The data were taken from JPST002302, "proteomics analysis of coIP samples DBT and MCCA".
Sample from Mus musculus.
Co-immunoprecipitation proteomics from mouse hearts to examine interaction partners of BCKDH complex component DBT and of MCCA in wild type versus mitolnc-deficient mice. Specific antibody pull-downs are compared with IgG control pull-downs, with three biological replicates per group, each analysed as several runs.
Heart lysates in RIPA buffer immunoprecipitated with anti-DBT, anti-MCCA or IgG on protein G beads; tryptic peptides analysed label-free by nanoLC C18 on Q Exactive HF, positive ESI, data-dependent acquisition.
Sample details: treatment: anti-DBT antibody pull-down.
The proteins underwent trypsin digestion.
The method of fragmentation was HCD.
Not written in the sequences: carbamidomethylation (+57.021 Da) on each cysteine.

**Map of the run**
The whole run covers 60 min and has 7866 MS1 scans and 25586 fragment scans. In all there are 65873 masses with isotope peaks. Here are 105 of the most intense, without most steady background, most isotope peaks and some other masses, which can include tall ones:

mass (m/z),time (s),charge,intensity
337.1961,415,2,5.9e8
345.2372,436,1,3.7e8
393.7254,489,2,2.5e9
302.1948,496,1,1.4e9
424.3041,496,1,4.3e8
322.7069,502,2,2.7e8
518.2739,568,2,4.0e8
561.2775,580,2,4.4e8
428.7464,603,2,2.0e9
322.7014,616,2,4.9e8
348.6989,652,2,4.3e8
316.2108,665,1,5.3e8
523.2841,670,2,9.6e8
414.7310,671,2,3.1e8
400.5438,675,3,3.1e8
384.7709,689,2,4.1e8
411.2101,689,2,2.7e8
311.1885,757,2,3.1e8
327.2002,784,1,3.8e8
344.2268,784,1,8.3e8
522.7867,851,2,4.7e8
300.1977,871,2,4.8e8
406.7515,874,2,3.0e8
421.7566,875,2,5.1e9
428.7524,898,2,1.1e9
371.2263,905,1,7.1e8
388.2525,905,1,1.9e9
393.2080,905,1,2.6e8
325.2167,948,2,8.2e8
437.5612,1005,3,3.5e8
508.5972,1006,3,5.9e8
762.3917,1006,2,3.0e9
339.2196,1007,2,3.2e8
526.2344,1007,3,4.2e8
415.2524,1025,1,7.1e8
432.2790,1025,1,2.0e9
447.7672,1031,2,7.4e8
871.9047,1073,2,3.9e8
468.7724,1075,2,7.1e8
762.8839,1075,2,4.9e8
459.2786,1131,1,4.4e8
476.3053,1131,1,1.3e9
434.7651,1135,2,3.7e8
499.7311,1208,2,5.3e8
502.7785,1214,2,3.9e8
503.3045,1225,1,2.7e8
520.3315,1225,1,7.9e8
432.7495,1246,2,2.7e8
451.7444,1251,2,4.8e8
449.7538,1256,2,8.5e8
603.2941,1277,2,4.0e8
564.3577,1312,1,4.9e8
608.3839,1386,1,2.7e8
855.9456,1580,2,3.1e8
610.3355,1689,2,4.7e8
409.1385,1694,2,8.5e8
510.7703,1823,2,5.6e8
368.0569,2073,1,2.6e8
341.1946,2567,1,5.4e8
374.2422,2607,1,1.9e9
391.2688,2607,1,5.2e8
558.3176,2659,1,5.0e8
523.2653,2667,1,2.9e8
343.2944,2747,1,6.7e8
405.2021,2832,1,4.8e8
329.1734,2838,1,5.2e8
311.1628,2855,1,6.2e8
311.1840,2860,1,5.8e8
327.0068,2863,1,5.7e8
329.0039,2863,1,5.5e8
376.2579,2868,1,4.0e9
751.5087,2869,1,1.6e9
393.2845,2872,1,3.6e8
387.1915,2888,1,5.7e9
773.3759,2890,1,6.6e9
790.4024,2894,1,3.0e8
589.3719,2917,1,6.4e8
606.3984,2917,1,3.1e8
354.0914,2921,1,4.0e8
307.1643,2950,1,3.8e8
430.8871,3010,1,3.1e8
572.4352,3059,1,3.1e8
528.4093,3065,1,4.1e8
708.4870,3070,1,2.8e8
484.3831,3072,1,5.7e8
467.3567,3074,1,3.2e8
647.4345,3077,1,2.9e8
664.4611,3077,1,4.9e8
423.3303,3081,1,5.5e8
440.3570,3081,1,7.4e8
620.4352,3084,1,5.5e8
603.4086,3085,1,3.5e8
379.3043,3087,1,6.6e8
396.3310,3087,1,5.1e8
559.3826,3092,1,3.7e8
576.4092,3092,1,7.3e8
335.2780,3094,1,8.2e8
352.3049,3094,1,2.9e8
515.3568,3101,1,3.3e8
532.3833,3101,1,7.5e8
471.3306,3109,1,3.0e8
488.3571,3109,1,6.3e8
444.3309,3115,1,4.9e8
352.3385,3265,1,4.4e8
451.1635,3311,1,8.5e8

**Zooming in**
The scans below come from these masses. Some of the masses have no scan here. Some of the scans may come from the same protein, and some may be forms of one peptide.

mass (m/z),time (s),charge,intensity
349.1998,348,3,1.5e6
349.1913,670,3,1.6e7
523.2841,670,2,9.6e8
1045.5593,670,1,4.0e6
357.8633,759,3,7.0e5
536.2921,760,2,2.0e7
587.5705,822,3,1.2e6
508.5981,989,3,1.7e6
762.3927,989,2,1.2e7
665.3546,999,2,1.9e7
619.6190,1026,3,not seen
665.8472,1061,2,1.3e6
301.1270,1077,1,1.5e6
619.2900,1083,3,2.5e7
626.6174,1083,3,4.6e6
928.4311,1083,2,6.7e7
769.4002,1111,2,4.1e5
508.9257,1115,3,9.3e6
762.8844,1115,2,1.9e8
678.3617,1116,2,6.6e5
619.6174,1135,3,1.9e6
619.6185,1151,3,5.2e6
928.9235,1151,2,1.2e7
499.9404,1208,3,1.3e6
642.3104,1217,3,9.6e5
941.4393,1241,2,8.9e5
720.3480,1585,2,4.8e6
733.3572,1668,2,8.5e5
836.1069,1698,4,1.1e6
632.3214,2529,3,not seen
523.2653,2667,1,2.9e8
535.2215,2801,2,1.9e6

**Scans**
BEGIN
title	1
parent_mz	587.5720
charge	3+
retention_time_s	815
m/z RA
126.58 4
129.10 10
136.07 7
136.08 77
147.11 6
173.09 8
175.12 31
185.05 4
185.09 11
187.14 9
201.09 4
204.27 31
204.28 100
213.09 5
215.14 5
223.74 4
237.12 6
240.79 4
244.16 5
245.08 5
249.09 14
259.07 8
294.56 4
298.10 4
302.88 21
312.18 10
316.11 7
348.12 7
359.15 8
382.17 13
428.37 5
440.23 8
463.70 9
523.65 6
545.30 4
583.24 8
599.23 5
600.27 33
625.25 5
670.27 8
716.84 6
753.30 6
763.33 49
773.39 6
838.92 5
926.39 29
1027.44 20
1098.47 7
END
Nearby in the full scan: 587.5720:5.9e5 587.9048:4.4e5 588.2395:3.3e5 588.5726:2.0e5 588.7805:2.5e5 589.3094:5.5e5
Peaks accounted for:
  136.08 imm Y
  173.09 int AT
  175.12 y1
  201.09 int EA
  213.09 b2-CH4SO
  245.08 int ED
  249.09 a2
  259.07 b2-H2O
  298.10 int AED-H2O
  316.11 int AED
  348.12 b3
  359.15 int DAAT
  382.17 y5^2
  440.23 y3
  463.70 y6^2
  583.24 y4-NH3
  599.23 b6-CH4SO
  600.27 y4
  670.27 b7-CH4SO
  763.33 y5
  926.39 y6
  1027.44 y7
  1098.47 y8
Possible sequences:
  M[Oxidation]EAEDAATYYCHQR (0.99)
Protein: Anti-MOG Z12 variable light chain (Igkv4-70, Q8VDD0)

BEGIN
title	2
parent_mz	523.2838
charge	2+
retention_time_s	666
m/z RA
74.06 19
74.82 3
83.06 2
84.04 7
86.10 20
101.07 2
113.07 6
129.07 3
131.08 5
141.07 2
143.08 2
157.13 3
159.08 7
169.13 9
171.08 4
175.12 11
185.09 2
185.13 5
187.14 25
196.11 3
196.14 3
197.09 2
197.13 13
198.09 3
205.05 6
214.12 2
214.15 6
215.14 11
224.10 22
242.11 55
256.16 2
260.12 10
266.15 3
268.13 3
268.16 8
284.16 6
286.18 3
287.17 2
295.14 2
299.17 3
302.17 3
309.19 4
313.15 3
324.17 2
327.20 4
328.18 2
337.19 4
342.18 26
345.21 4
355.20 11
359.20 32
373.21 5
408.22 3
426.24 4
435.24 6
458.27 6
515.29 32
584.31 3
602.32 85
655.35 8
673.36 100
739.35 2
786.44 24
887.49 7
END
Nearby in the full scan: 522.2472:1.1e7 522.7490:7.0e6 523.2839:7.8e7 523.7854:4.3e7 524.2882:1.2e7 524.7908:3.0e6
Peaks accounted for:
  74.06 imm T
  86.10 imm L/I
  131.08 a2
  141.07 b2-H2O
  157.13 int LA-CO
  159.08 b2
  169.13 int VP-CO
  175.12 y1
  185.09 int PS
  185.13 int LA
  187.14 int TL-CO
  197.13 int VP
  215.14 int TL
  242.11 b3-H2O
  260.12 b3
  266.15 int VPS-H2O
  268.16 int TLA-H2O
  284.16 int VPS
  286.18 int TLA
  302.17 int STL
  328.18 y7-H2O^2
  337.19 y7^2
  342.18 y3-NH3
  345.21 a4
  355.20 b4-H2O
  359.20 y3
  373.21 b4
  426.24 b5-H2O
  435.24 y9-H2O^2
  458.27 y4
  515.29 y5
  584.31 y6-H2O
  602.32 y6
  655.35 y7-H2O
  673.36 y7
  786.44 y8
  887.49 y9
Possible sequences:
  ASTLASGVPSR (0.99)

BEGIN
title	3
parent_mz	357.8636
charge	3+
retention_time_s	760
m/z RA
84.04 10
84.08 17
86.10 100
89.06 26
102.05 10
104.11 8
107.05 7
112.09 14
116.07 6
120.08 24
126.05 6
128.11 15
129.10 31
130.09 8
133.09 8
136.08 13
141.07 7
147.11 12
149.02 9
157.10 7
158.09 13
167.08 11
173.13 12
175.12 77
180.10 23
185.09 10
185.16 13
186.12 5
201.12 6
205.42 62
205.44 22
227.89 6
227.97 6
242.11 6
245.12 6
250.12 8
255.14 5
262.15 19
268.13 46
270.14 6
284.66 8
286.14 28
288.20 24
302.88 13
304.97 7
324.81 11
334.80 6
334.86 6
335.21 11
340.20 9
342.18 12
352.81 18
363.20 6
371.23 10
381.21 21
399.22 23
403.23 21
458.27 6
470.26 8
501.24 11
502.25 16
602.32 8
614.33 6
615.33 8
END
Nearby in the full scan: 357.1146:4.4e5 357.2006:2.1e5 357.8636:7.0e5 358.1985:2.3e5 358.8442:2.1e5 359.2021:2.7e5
Compared with scan 2, this peptide measures about 26.02 Da heavier. Shared peaks include that scan's y1, y4 and y6. Moved by the same mass: scan 2's b2 to 185.09, b3 to 286.14, b4 to 399.22.
Peaks accounted for:
  86.10 imm L/I
  112.09 imm R-NH3
  157.10 a2
  158.09 y1-NH3
  167.08 b2-H2O
  175.12 y1
  180.10 y3^2
  185.09 b2
  245.12 y2-NH3
  262.15 y2
  268.13 b3-H2O
  286.14 b3
  342.18 y3-NH3
  371.23 a4
  381.21 b4-H2O
  399.22 b4
  458.27 y4
  470.26 b5
  602.32 y6
Possible sequences:
  [Delta:H(2)C(2)]-ASTLASGVPSR (0.90)

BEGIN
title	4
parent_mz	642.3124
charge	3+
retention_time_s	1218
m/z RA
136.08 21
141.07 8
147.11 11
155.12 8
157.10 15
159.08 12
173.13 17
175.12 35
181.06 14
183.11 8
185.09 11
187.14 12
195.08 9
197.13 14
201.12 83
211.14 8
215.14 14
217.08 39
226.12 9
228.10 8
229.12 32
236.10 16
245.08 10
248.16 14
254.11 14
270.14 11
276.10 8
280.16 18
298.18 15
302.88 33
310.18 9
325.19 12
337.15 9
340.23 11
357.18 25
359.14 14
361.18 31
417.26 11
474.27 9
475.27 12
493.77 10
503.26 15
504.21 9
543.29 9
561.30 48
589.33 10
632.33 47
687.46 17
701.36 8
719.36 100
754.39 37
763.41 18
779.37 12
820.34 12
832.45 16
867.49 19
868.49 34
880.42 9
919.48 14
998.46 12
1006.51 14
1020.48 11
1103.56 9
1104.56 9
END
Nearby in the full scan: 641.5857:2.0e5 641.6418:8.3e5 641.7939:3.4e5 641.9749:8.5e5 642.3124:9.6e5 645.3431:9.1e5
Peaks accounted for: none made
Possible sequences: no peptide assigned

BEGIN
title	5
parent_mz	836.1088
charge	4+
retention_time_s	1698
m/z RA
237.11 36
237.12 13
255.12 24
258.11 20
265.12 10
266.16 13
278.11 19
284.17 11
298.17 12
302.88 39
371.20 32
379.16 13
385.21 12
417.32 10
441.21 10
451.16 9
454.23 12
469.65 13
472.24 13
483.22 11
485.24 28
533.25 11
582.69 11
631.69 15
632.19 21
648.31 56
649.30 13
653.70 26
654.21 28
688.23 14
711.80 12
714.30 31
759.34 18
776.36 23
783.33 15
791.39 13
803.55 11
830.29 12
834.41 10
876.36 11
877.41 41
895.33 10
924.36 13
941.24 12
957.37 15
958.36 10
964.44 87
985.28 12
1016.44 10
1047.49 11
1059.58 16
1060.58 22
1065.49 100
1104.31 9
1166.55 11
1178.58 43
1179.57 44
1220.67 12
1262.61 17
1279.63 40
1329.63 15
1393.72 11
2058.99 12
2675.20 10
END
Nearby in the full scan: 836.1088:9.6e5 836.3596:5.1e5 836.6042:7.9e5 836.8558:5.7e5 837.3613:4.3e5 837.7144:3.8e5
Peaks accounted for: none made
Possible sequences: unassigned

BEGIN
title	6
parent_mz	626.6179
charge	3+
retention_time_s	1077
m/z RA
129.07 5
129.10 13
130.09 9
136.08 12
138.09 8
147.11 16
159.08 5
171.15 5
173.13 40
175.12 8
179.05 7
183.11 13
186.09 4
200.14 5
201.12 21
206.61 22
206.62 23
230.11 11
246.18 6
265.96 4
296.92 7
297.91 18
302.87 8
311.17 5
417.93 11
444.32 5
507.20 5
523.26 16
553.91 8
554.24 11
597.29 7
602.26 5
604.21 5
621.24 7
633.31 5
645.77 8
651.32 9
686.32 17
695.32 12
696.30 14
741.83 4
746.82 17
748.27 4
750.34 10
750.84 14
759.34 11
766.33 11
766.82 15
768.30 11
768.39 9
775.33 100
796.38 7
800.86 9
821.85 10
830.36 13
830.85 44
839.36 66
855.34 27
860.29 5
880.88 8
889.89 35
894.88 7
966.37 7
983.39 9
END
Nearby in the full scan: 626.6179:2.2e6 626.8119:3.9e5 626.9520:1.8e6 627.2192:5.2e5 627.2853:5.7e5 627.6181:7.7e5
Peaks accounted for: none made
Possible sequences: no reliable match

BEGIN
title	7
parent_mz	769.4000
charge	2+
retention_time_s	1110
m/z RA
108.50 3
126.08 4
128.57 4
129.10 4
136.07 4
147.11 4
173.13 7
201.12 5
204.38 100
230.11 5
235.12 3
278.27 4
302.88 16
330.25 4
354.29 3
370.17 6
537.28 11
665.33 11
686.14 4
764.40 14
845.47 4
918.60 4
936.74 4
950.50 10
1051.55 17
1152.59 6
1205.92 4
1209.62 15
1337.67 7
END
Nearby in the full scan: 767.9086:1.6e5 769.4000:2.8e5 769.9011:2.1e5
Peaks accounted for:
  173.13 a2
  201.12 b2
  537.28 y4
  665.33 y5
  764.40 y6
  950.50 y8
  1051.55 y9
  1152.59 y10
  1209.62 y11
  1337.67 y12
Possible sequences:
  VTQGTTSVVQSFNR[Methyl] (0.85)

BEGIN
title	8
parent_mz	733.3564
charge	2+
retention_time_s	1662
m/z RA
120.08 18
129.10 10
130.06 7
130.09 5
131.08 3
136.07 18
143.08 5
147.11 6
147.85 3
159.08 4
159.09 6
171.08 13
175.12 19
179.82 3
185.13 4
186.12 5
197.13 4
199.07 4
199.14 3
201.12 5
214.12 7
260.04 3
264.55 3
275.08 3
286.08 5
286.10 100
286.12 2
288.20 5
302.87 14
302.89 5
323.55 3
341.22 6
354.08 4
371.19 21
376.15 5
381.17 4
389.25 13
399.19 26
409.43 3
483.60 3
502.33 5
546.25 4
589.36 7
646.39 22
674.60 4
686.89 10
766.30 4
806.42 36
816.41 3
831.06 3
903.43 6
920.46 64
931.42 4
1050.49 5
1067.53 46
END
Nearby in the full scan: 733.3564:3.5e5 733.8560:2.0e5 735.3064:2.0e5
Peaks accounted for:
  120.08 imm F
  143.08 a2
  171.08 b2
  175.12 y1
  201.12 int SL
  275.08 int NC
  286.10 b3
  288.20 y2
  371.19 a4
  381.17 b4-H2O
  389.25 y3
  399.19 b4
  502.33 y4
  546.25 b5
  589.36 y5
  646.39 y6
  806.42 y7
  903.43 y8-NH3
  920.46 y8
  1050.49 y9-NH3
  1067.53 y9
Possible sequences:
  [Delta:H(2)C(2)]-SGDLFNCGSLTIR (0.80)
Protein: 2-oxoisovalerate dehydrogenase subunit beta, mitochondrial (Bckdhb, Q6P3A8), if the peptide is right

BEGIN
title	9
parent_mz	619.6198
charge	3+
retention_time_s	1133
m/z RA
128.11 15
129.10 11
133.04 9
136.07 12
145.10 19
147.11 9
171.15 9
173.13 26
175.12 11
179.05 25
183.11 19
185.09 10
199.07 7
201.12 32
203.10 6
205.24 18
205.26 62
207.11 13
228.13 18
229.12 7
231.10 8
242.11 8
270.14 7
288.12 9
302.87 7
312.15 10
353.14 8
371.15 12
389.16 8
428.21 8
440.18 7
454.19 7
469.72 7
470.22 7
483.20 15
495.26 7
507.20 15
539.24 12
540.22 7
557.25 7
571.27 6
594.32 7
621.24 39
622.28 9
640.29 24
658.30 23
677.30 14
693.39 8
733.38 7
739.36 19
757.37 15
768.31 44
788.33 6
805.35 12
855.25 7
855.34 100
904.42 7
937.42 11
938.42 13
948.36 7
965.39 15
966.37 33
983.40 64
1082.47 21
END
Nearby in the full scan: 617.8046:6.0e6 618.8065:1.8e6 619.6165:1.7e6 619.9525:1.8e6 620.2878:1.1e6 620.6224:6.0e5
Peaks accounted for:
  133.04 imm C(cam)
  173.13 a2
  179.05 y1
  183.11 b2-H2O
  185.09 int TT-H2O
  201.12 b2
  203.10 int TT
  228.13 int VQ
  231.10 int TQ[Deamidated]
  288.12 int TQ[Deamidated]G
  312.15 b3-H2O
  389.16 int TQ[Deamidated]GT
  470.22 b5-H2O
  483.20 y8-H2O^2
  507.20 y4
  571.27 b6-H2O
  621.24 y5
  658.30 b7-H2O
  757.37 b8-H2O
  768.31 y6
  855.34 y7
  965.39 y8-H2O
  966.37 y8-NH3
  983.40 y8
  1082.47 y9
Possible sequences:
  VTQ[Deamidated]GTTSVVQSFNRGDC (0.98)

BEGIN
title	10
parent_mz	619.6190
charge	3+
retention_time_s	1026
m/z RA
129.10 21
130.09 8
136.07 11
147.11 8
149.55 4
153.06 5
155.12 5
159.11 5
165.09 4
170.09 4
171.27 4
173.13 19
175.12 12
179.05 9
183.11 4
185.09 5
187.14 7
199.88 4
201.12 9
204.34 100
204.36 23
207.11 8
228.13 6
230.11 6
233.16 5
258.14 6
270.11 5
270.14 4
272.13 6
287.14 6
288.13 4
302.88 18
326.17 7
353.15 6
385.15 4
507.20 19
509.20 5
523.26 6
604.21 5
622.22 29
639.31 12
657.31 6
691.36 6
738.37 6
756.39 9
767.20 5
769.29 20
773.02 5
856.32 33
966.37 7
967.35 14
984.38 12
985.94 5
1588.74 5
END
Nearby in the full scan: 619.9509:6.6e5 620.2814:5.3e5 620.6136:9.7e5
The same precursor as scan 9, but 2 min earlier. A modification may sit on another residue here, which would move the fragments between the two sites. Recurring here: that scan's b2, y1 and y4.
Peaks accounted for:
  173.13 a2
  179.05 y1
  183.11 b2-H2O
  201.12 b2
  287.14 int TQG
  385.15 y6^2
  507.20 y4
  604.21 y5-H2O
  622.22 y5
  657.31 b7-H2O
  756.39 b8-H2O
  769.29 y6
  856.32 y7
  966.37 y8-H2O
  967.35 y8-NH3
  984.38 y8
Possible sequences:
  VTQGTTSVVQSFN[Deamidated]RGDC (0.90)

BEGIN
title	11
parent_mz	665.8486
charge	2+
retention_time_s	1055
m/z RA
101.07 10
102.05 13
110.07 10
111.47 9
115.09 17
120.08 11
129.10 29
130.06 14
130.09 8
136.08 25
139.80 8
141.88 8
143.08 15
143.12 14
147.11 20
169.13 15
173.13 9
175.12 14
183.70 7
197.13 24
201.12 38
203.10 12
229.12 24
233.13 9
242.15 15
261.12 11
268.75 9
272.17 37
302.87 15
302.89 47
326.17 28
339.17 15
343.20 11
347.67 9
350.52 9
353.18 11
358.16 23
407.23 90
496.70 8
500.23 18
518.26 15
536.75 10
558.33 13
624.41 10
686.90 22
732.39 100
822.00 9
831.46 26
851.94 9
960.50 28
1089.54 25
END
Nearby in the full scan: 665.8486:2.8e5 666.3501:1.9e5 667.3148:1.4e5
Peaks accounted for:
  102.05 imm E
  115.09 a2
  129.10 y1-H2O
  130.09 y1-NH3
  136.08 imm Y
  143.08 b2
  147.11 y1
  169.13 int VP-CO
  197.13 int VP
  201.12 int VE-CO
  229.12 int VE
  233.13 int PY-CO
  242.15 b3
  261.12 int PY
  326.17 int Q[Deamidated]VP
  353.18 b4-H2O
  358.16 int VEQ[Deamidated]
  407.23 y3
  500.23 b5
  518.26 y4-H2O
  732.39 y6
  831.46 y7
  960.50 y8
  1089.54 y9
Possible sequences:
  AAVEQ[Deamidated]VPVEPYK (0.99)
Protein: 2-oxoisovalerate dehydrogenase subunit beta, mitochondrial (Bckdhb, Q6P3A8)

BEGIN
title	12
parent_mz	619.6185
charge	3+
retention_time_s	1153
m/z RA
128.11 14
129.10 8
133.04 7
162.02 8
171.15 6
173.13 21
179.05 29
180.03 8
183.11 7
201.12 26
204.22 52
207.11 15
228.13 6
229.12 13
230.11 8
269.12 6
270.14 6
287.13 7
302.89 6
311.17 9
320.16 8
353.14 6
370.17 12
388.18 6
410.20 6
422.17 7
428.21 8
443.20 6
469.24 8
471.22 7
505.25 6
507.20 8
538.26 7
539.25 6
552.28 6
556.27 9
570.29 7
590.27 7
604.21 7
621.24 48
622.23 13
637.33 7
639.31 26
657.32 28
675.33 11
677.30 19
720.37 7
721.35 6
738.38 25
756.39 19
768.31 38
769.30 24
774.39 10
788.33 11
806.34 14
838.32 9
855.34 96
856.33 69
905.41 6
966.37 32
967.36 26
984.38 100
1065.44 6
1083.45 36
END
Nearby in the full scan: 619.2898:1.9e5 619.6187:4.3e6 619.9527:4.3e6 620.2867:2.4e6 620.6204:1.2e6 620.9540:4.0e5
The same precursor as scan 10, but 2 min later. A modification may sit on another residue here, which would move the fragments between the two sites. Recurring here: that scan's b2, y1, y4 and y8.
Peaks accounted for:
  133.04 imm C(cam)
  173.13 a2
  179.05 y1
  183.11 b2-H2O
  201.12 b2
  229.12 int VQ[Deamidated]
  230.11 int TQ
  269.12 int TQG-H2O
  287.13 int TQG
  311.17 b3-H2O
  388.18 int TQGT
  443.20 int NRGD
  469.24 b5-H2O
  505.25 int SFNR
  507.20 y4
  570.29 b6-H2O
  604.21 y5-NH3
  621.24 y5
  657.32 b7-H2O
  675.33 b7
  756.39 b8-H2O
  768.31 y6
  774.39 b8
  838.32 y7-NH3
  855.34 y7
  966.37 y8-H2O
  967.36 y8-NH3
  984.38 y8
  1065.44 y9-H2O
  1083.45 y9
Possible sequences:
  VTQGTTSVVQ[Deamidated]SFNRGDC (0.90)

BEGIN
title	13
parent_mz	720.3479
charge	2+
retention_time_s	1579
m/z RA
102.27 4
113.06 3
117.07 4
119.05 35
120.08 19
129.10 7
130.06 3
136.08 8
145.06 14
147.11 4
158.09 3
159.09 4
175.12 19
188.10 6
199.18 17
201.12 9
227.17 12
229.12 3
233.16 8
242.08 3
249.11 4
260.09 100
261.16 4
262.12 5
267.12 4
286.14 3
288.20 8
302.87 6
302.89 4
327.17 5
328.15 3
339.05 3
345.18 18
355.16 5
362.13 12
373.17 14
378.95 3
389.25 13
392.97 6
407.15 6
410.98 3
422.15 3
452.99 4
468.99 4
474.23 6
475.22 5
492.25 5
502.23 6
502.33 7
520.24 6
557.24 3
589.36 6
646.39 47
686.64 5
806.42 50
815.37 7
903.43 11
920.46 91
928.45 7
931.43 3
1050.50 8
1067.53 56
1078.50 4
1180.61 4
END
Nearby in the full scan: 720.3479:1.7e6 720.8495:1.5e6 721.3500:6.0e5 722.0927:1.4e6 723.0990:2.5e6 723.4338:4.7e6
Peaks accounted for:
  117.07 a2
  120.08 imm F
  145.06 b2
  158.09 y1-NH3
  175.12 y1
  201.12 int SL
  229.12 int DL
  233.16 int LF-CO
  242.08 b3-H2O
  260.09 b3
  261.16 int LF
  262.12 int FN
  286.14 int GDL
  288.20 y2
  345.18 a4
  355.16 b4-H2O
  373.17 b4
  389.25 y3
  422.15 int FNC
  492.25 a5
  502.23 b5-H2O
  502.33 y4
  520.24 b5
  589.36 y5
  646.39 y6
  806.42 y7
  903.43 y8-NH3
  920.46 y8
  1050.50 y9-NH3
  1067.53 y9
  1180.61 y10
Possible sequences:
  SGDLFNCGSLTIR (0.99)
Protein: 2-oxoisovalerate dehydrogenase subunit beta, mitochondrial (Bckdhb, Q6P3A8)

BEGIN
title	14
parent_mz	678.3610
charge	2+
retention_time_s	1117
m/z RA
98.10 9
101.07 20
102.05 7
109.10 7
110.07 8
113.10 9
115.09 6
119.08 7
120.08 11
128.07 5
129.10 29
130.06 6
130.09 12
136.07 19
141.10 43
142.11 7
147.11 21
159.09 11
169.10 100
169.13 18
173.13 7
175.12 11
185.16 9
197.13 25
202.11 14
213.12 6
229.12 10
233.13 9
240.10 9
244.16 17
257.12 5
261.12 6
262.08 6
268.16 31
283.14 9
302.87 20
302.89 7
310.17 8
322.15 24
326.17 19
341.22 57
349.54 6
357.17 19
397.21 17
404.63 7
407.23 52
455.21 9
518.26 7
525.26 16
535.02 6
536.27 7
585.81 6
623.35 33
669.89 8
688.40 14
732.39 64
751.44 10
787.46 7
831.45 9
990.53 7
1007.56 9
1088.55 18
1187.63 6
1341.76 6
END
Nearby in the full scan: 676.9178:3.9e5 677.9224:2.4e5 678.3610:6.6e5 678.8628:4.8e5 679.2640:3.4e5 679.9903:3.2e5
Compared with scan 11, the neutral mass is about 25.02 Da heavier. Shared peaks include scan 11's y1, y3, y6 and y7. Shifted by that mass: scan 11's b5 to 525.26.
Peaks accounted for:
  101.07 imm Q
  102.05 imm E
  129.10 y1-H2O
  130.09 y1-NH3
  136.07 imm Y
  141.10 a2
  147.11 y1
  169.10 b2
  169.13 int VP-CO
  197.13 int VP
  229.12 int VE
  233.13 int PY-CO
  261.12 int PY
  268.16 b3
  310.17 y2
  326.17 int PVE
  357.17 int VEQ
  397.21 b4
  407.23 y3
  518.26 y4-H2O
  525.26 b5
  536.27 y4
  732.39 y6
  831.45 y7
  1088.55 y9
  1187.63 y10
Possible sequences:
  [Delta:H(2)C(2)]-AAVEQVPVEPYK (0.90)
Protein: 2-oxoisovalerate dehydrogenase subunit beta, mitochondrial (Bckdhb, Q6P3A8)

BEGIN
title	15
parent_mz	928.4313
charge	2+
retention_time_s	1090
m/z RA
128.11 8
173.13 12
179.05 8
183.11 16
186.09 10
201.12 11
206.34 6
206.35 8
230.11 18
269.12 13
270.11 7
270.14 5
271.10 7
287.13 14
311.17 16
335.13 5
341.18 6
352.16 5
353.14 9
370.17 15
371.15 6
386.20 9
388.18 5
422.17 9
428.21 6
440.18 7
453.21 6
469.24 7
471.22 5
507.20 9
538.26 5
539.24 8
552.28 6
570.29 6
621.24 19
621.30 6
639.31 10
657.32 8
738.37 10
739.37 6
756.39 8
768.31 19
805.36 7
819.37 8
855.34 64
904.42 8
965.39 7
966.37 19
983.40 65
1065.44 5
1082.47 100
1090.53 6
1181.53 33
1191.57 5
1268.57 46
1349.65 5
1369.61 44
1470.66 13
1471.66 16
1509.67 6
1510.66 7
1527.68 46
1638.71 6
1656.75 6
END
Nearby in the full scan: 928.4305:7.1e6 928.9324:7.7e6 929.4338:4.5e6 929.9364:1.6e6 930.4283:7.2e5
Relative to scan 12, this peptide measures about 0.99 Da lighter. The peaks in common include scan 12's b2, y1, y4, y5, y6 and y7. Moved by the same mass: scan 12's y8 to 983.40, y9 to 1082.47.
Peaks accounted for:
  173.13 a2
  179.05 y1
  183.11 b2-H2O
  186.09 int QG
  201.12 b2
  230.11 int TQ
  269.12 int TQG-H2O
  287.13 int TQG
  311.17 b3-H2O
  386.20 b4
  388.18 int TQGT
  469.24 b5-H2O
  507.20 y4
  570.29 b6-H2O
  621.24 y5
  657.32 b7-H2O
  756.39 b8-H2O
  768.31 y6
  819.37 y15-H2O^2
  855.34 y7
  965.39 y8-H2O
  966.37 y8-NH3
  983.40 y8
  1065.44 y9-NH3
  1082.47 y9
  1181.53 y10
  1268.57 y11
  1369.61 y12
  1470.66 y13
  1471.66 y13+i
  1509.67 y14-H2O
  1510.66 y14-NH3
  1527.68 y14
  1638.71 y15-NH3
Possible sequences:
  VTQGTTSVVQSFNRGDC (0.99)

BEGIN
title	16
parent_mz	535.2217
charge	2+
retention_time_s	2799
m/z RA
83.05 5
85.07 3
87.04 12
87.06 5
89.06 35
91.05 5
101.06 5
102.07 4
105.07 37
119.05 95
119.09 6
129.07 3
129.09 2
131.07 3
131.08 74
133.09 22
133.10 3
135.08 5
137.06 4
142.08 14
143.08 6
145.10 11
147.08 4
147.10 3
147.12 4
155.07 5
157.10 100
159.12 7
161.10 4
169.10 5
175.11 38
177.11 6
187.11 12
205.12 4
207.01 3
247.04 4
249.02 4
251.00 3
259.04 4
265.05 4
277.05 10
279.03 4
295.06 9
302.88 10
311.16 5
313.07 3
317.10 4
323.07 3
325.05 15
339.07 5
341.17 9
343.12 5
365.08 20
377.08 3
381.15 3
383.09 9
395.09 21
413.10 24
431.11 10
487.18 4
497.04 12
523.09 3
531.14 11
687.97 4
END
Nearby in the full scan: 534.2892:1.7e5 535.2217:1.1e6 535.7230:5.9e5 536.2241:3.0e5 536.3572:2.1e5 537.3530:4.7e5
Peaks accounted for: none made
Possible sequences: no reliable match

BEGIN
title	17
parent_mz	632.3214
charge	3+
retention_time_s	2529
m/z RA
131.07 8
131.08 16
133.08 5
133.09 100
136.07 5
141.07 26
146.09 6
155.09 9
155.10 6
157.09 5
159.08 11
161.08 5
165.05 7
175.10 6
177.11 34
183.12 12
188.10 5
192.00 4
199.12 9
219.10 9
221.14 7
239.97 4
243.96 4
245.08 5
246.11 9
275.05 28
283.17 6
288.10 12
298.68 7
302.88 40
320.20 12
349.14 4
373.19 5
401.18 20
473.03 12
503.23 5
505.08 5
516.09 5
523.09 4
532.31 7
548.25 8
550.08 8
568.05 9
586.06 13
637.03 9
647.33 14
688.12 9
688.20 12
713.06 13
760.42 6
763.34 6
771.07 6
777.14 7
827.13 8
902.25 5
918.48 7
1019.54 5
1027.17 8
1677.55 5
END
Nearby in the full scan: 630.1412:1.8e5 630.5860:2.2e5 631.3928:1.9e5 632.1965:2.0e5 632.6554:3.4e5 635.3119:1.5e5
Peaks accounted for:
  288.10 b2
  373.19 a3
  401.18 b3
  532.31 y5
  548.25 b4
  647.33 y6
  760.42 y7
  763.34 b6
  918.48 y9
  1019.54 y10
Possible sequences:
  [Acetyl]-MNLFQSITSALDNSLAK (0.40)
Protein: 2-oxoisovalerate dehydrogenase subunit beta, mitochondrial (Bckdhb, Q6P3A8), if the peptide is right

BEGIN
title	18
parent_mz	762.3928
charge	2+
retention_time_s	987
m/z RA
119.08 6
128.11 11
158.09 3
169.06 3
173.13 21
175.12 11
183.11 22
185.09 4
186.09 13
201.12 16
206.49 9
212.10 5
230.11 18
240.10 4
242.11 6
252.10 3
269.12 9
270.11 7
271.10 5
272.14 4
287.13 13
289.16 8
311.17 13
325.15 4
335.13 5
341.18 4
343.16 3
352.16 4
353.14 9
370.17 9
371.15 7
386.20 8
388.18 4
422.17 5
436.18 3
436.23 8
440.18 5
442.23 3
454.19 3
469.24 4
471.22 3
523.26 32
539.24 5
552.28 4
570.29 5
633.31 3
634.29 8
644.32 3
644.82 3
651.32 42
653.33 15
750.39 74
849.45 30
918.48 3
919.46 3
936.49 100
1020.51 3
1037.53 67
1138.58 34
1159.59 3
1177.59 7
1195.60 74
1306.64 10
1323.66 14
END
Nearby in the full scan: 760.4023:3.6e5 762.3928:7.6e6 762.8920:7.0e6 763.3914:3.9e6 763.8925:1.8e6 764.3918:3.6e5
Against scan 7, this peptide measures about 14.01 Da lighter. Shared peaks include scan 7's b2. Moved by the same mass: that scan's y4 to 523.26, y5 to 651.32, y6 to 750.39, y8 to 936.49, y9 to 1037.53.
Peaks accounted for:
  158.09 y1-NH3
  173.13 a2
  175.12 y1
  183.11 b2-H2O
  186.09 int QG
  201.12 b2
  212.10 int TQ-H2O
  230.11 int TQ
  269.12 int TQG-H2O
  272.14 y2-NH3
  287.13 int TQG
  289.16 y2
  311.17 b3-H2O
  386.20 b4
  388.18 int TQGT
  436.23 y3
  469.24 b5-H2O
  523.26 y4
  570.29 b6-H2O
  633.31 y5-H2O
  634.29 y5-NH3
  651.32 y5
  653.33 y12-H2O^2
  750.39 y6
  849.45 y7
  918.48 y8-H2O
  919.46 y8-NH3
  936.49 y8
  1020.51 y9-NH3
  1037.53 y9
  1138.58 y10
  1177.59 y11-H2O
  1195.60 y11
  1306.64 y12-NH3
  1323.66 y12
Possible sequences:
  VTQGTTSVVQSFNR (0.99)

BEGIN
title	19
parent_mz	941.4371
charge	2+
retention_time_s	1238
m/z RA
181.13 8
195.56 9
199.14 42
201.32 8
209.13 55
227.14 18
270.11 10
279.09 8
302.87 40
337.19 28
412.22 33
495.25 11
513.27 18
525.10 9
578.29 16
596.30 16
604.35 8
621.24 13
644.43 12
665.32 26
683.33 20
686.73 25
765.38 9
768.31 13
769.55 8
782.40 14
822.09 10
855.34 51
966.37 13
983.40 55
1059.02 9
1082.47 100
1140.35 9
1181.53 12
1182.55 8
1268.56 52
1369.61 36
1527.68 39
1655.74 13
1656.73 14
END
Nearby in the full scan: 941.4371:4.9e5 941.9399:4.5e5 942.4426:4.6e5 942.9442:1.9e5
Relative to scan 15, the neutral mass is about 26.01 Da heavier. Recurring here: scan 15's y6, y7, y8, y9, y10, y11, y12 and y14. Shifted by that mass: scan 15's b2 to 227.14, b4 to 412.22.
Peaks accounted for:
  199.14 a2
  209.13 b2-H2O
  227.14 b2
  337.19 b3-H2O
  412.22 b4
  495.25 b5-H2O
  513.27 b5
  596.30 b6-H2O
  621.24 y5
  683.33 b7-H2O
  768.31 y6
  782.40 b8-H2O
  855.34 y7
  966.37 y8-NH3
  983.40 y8
  1082.47 y9
  1181.53 y10
  1268.56 y11
  1369.61 y12
  1527.68 y14
  1655.74 y15
  1656.73 y15+i
Possible sequences:
  [Delta:H(2)C(2)]-VTQGTTSVVQSFNRGDC (0.85)

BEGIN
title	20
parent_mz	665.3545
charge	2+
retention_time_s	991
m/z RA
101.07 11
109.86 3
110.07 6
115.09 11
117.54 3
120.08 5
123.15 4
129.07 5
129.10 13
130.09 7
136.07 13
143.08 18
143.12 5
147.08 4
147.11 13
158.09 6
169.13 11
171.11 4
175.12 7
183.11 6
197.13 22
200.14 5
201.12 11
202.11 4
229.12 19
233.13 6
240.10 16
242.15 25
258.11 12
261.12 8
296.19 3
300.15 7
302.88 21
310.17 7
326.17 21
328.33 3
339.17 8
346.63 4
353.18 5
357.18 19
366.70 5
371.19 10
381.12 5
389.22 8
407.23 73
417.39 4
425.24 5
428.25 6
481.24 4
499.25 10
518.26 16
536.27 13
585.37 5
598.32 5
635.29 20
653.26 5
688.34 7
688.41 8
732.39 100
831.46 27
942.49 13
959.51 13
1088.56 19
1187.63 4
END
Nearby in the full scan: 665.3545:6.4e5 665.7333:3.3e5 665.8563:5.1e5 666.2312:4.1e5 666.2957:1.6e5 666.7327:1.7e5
Relative to scan 11, this peptide measures about 0.99 Da lighter. The peaks in common include scan 11's b2, b3, y1, y3, y6 and y7. Shifted by that mass: scan 11's b5 to 499.25, y8 to 959.51, y9 to 1088.56.
Peaks accounted for:
  101.07 imm Q
  115.09 a2
  129.10 y1-H2O
  130.09 y1-NH3
  136.07 imm Y
  143.08 b2
  143.12 int AV-CO
  147.11 y1
  169.13 int VP-CO
  171.11 int AV
  197.13 int VP
  201.12 int VE-CO
  229.12 int VE
  233.13 int PY-CO
  240.10 int EQ-H2O
  242.15 b3
  258.11 int EQ
  261.12 int PY
  296.19 int VPV
  300.15 int AVE
  310.17 y2
  326.17 int PVE
  339.17 int VEQ-H2O
  353.18 b4-H2O
  357.18 int VEQ
  366.70 y6^2
  371.19 b4
  389.22 y3-H2O
  407.23 y3
  425.24 int VPVE
  481.24 b5-H2O
  499.25 b5
  518.26 y4-H2O
  536.27 y4
  598.32 b6
  732.39 y6
  831.46 y7
  942.49 y8-NH3
  959.51 y8
  1088.56 y9
  1187.63 y10
Possible sequences:
  AAVEQVPVEPYK (0.99)
Protein: 2-oxoisovalerate dehydrogenase subunit beta, mitochondrial (Bckdhb, Q6P3A8)

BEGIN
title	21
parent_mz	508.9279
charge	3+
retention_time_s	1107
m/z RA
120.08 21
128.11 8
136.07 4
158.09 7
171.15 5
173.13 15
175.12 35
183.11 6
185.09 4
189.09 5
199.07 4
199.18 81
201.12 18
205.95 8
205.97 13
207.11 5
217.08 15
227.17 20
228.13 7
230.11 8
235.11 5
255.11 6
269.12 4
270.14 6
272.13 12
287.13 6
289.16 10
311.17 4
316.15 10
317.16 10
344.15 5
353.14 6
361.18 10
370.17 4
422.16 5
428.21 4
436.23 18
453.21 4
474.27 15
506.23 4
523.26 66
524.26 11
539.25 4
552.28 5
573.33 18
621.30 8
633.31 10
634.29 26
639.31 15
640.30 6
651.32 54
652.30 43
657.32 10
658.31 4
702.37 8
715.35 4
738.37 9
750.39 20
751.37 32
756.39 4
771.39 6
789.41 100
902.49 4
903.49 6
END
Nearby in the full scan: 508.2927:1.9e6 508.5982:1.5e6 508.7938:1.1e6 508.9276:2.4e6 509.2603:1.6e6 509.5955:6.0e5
Peaks accounted for:
  120.08 imm F
  158.09 y1-NH3
  173.13 a2
  175.12 y1
  183.11 b2-H2O
  201.12 b2
  269.12 int TQG-H2O
  272.13 y2-NH3
  287.13 int TQG
  289.16 y2
  311.17 b3-H2O
  317.16 y5-H2O^2
  436.23 y3
  506.23 y4-NH3
  523.26 y4
  633.31 y5-H2O
  634.29 y5-NH3
  651.32 y5
  657.32 b7-H2O
  750.39 y6
  756.39 b8-H2O
Possible sequences:
  VTQGTTSVVQSFNR via the M+1 peak (0.90)

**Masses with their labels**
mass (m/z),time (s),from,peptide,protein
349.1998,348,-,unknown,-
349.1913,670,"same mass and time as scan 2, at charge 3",ASTLASGVPSR,-
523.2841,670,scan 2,ASTLASGVPSR,-
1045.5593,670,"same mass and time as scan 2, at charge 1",ASTLASGVPSR,-
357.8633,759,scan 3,[Delta:H(2)C(2)]-ASTLASGVPSR,-
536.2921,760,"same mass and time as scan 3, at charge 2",[Delta:H(2)C(2)]-ASTLASGVPSR,-
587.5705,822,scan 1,M[Oxidation]EAEDAATYYCHQR,Igkv4-70
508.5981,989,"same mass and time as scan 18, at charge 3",VTQGTTSVVQSFNR,-
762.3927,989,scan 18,VTQGTTSVVQSFNR,-
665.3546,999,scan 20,AAVEQVPVEPYK,Bckdhb
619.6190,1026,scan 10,VTQGTTSVVQSFN[Deamidated]RGDC,-
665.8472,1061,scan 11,AAVEQ[Deamidated]VPVEPYK,Bckdhb
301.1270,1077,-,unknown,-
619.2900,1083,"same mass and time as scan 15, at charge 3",VTQGTTSVVQSFNRGDC,-
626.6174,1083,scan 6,unknown,-
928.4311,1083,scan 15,VTQGTTSVVQSFNRGDC,-
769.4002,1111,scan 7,VTQGTTSVVQSFNR[Methyl],-
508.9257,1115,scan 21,VTQGTTSVVQSFNR via the M+1 peak,-
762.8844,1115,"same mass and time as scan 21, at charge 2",VTQGTTSVVQSFNR via the M+1 peak,-
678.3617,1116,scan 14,[Delta:H(2)C(2)]-AAVEQVPVEPYK,Bckdhb
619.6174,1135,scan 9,VTQ[Deamidated]GTTSVVQSFNRGDC,-
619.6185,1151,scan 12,VTQGTTSVVQ[Deamidated]SFNRGDC,-
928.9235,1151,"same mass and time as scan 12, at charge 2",VTQGTTSVVQ[Deamidated]SFNRGDC,-
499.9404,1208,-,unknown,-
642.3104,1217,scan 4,unknown,-
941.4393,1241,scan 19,[Delta:H(2)C(2)]-VTQGTTSVVQSFNRGDC,-
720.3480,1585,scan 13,SGDLFNCGSLTIR,Bckdhb
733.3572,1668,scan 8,[Delta:H(2)C(2)]-SGDLFNCGSLTIR (uncertain),"Bckdhb, if the peptide is right"
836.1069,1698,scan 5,unknown,-
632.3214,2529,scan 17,[Acetyl]-MNLFQSITSALDNSLAK (only a guess),"Bckdhb, if the peptide is right"
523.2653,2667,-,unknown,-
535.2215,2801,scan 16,unknown,-

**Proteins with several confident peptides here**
- Scans 11, 13, 14 and 20: 2 peptides of 2-oxoisovalerate dehydrogenase subunit beta, mitochondrial (Bckdhb, Q6P3A8). These scans cover residues 169-181 and 244-255 of its 390 residues. Scans 8 and 17 may belong here too.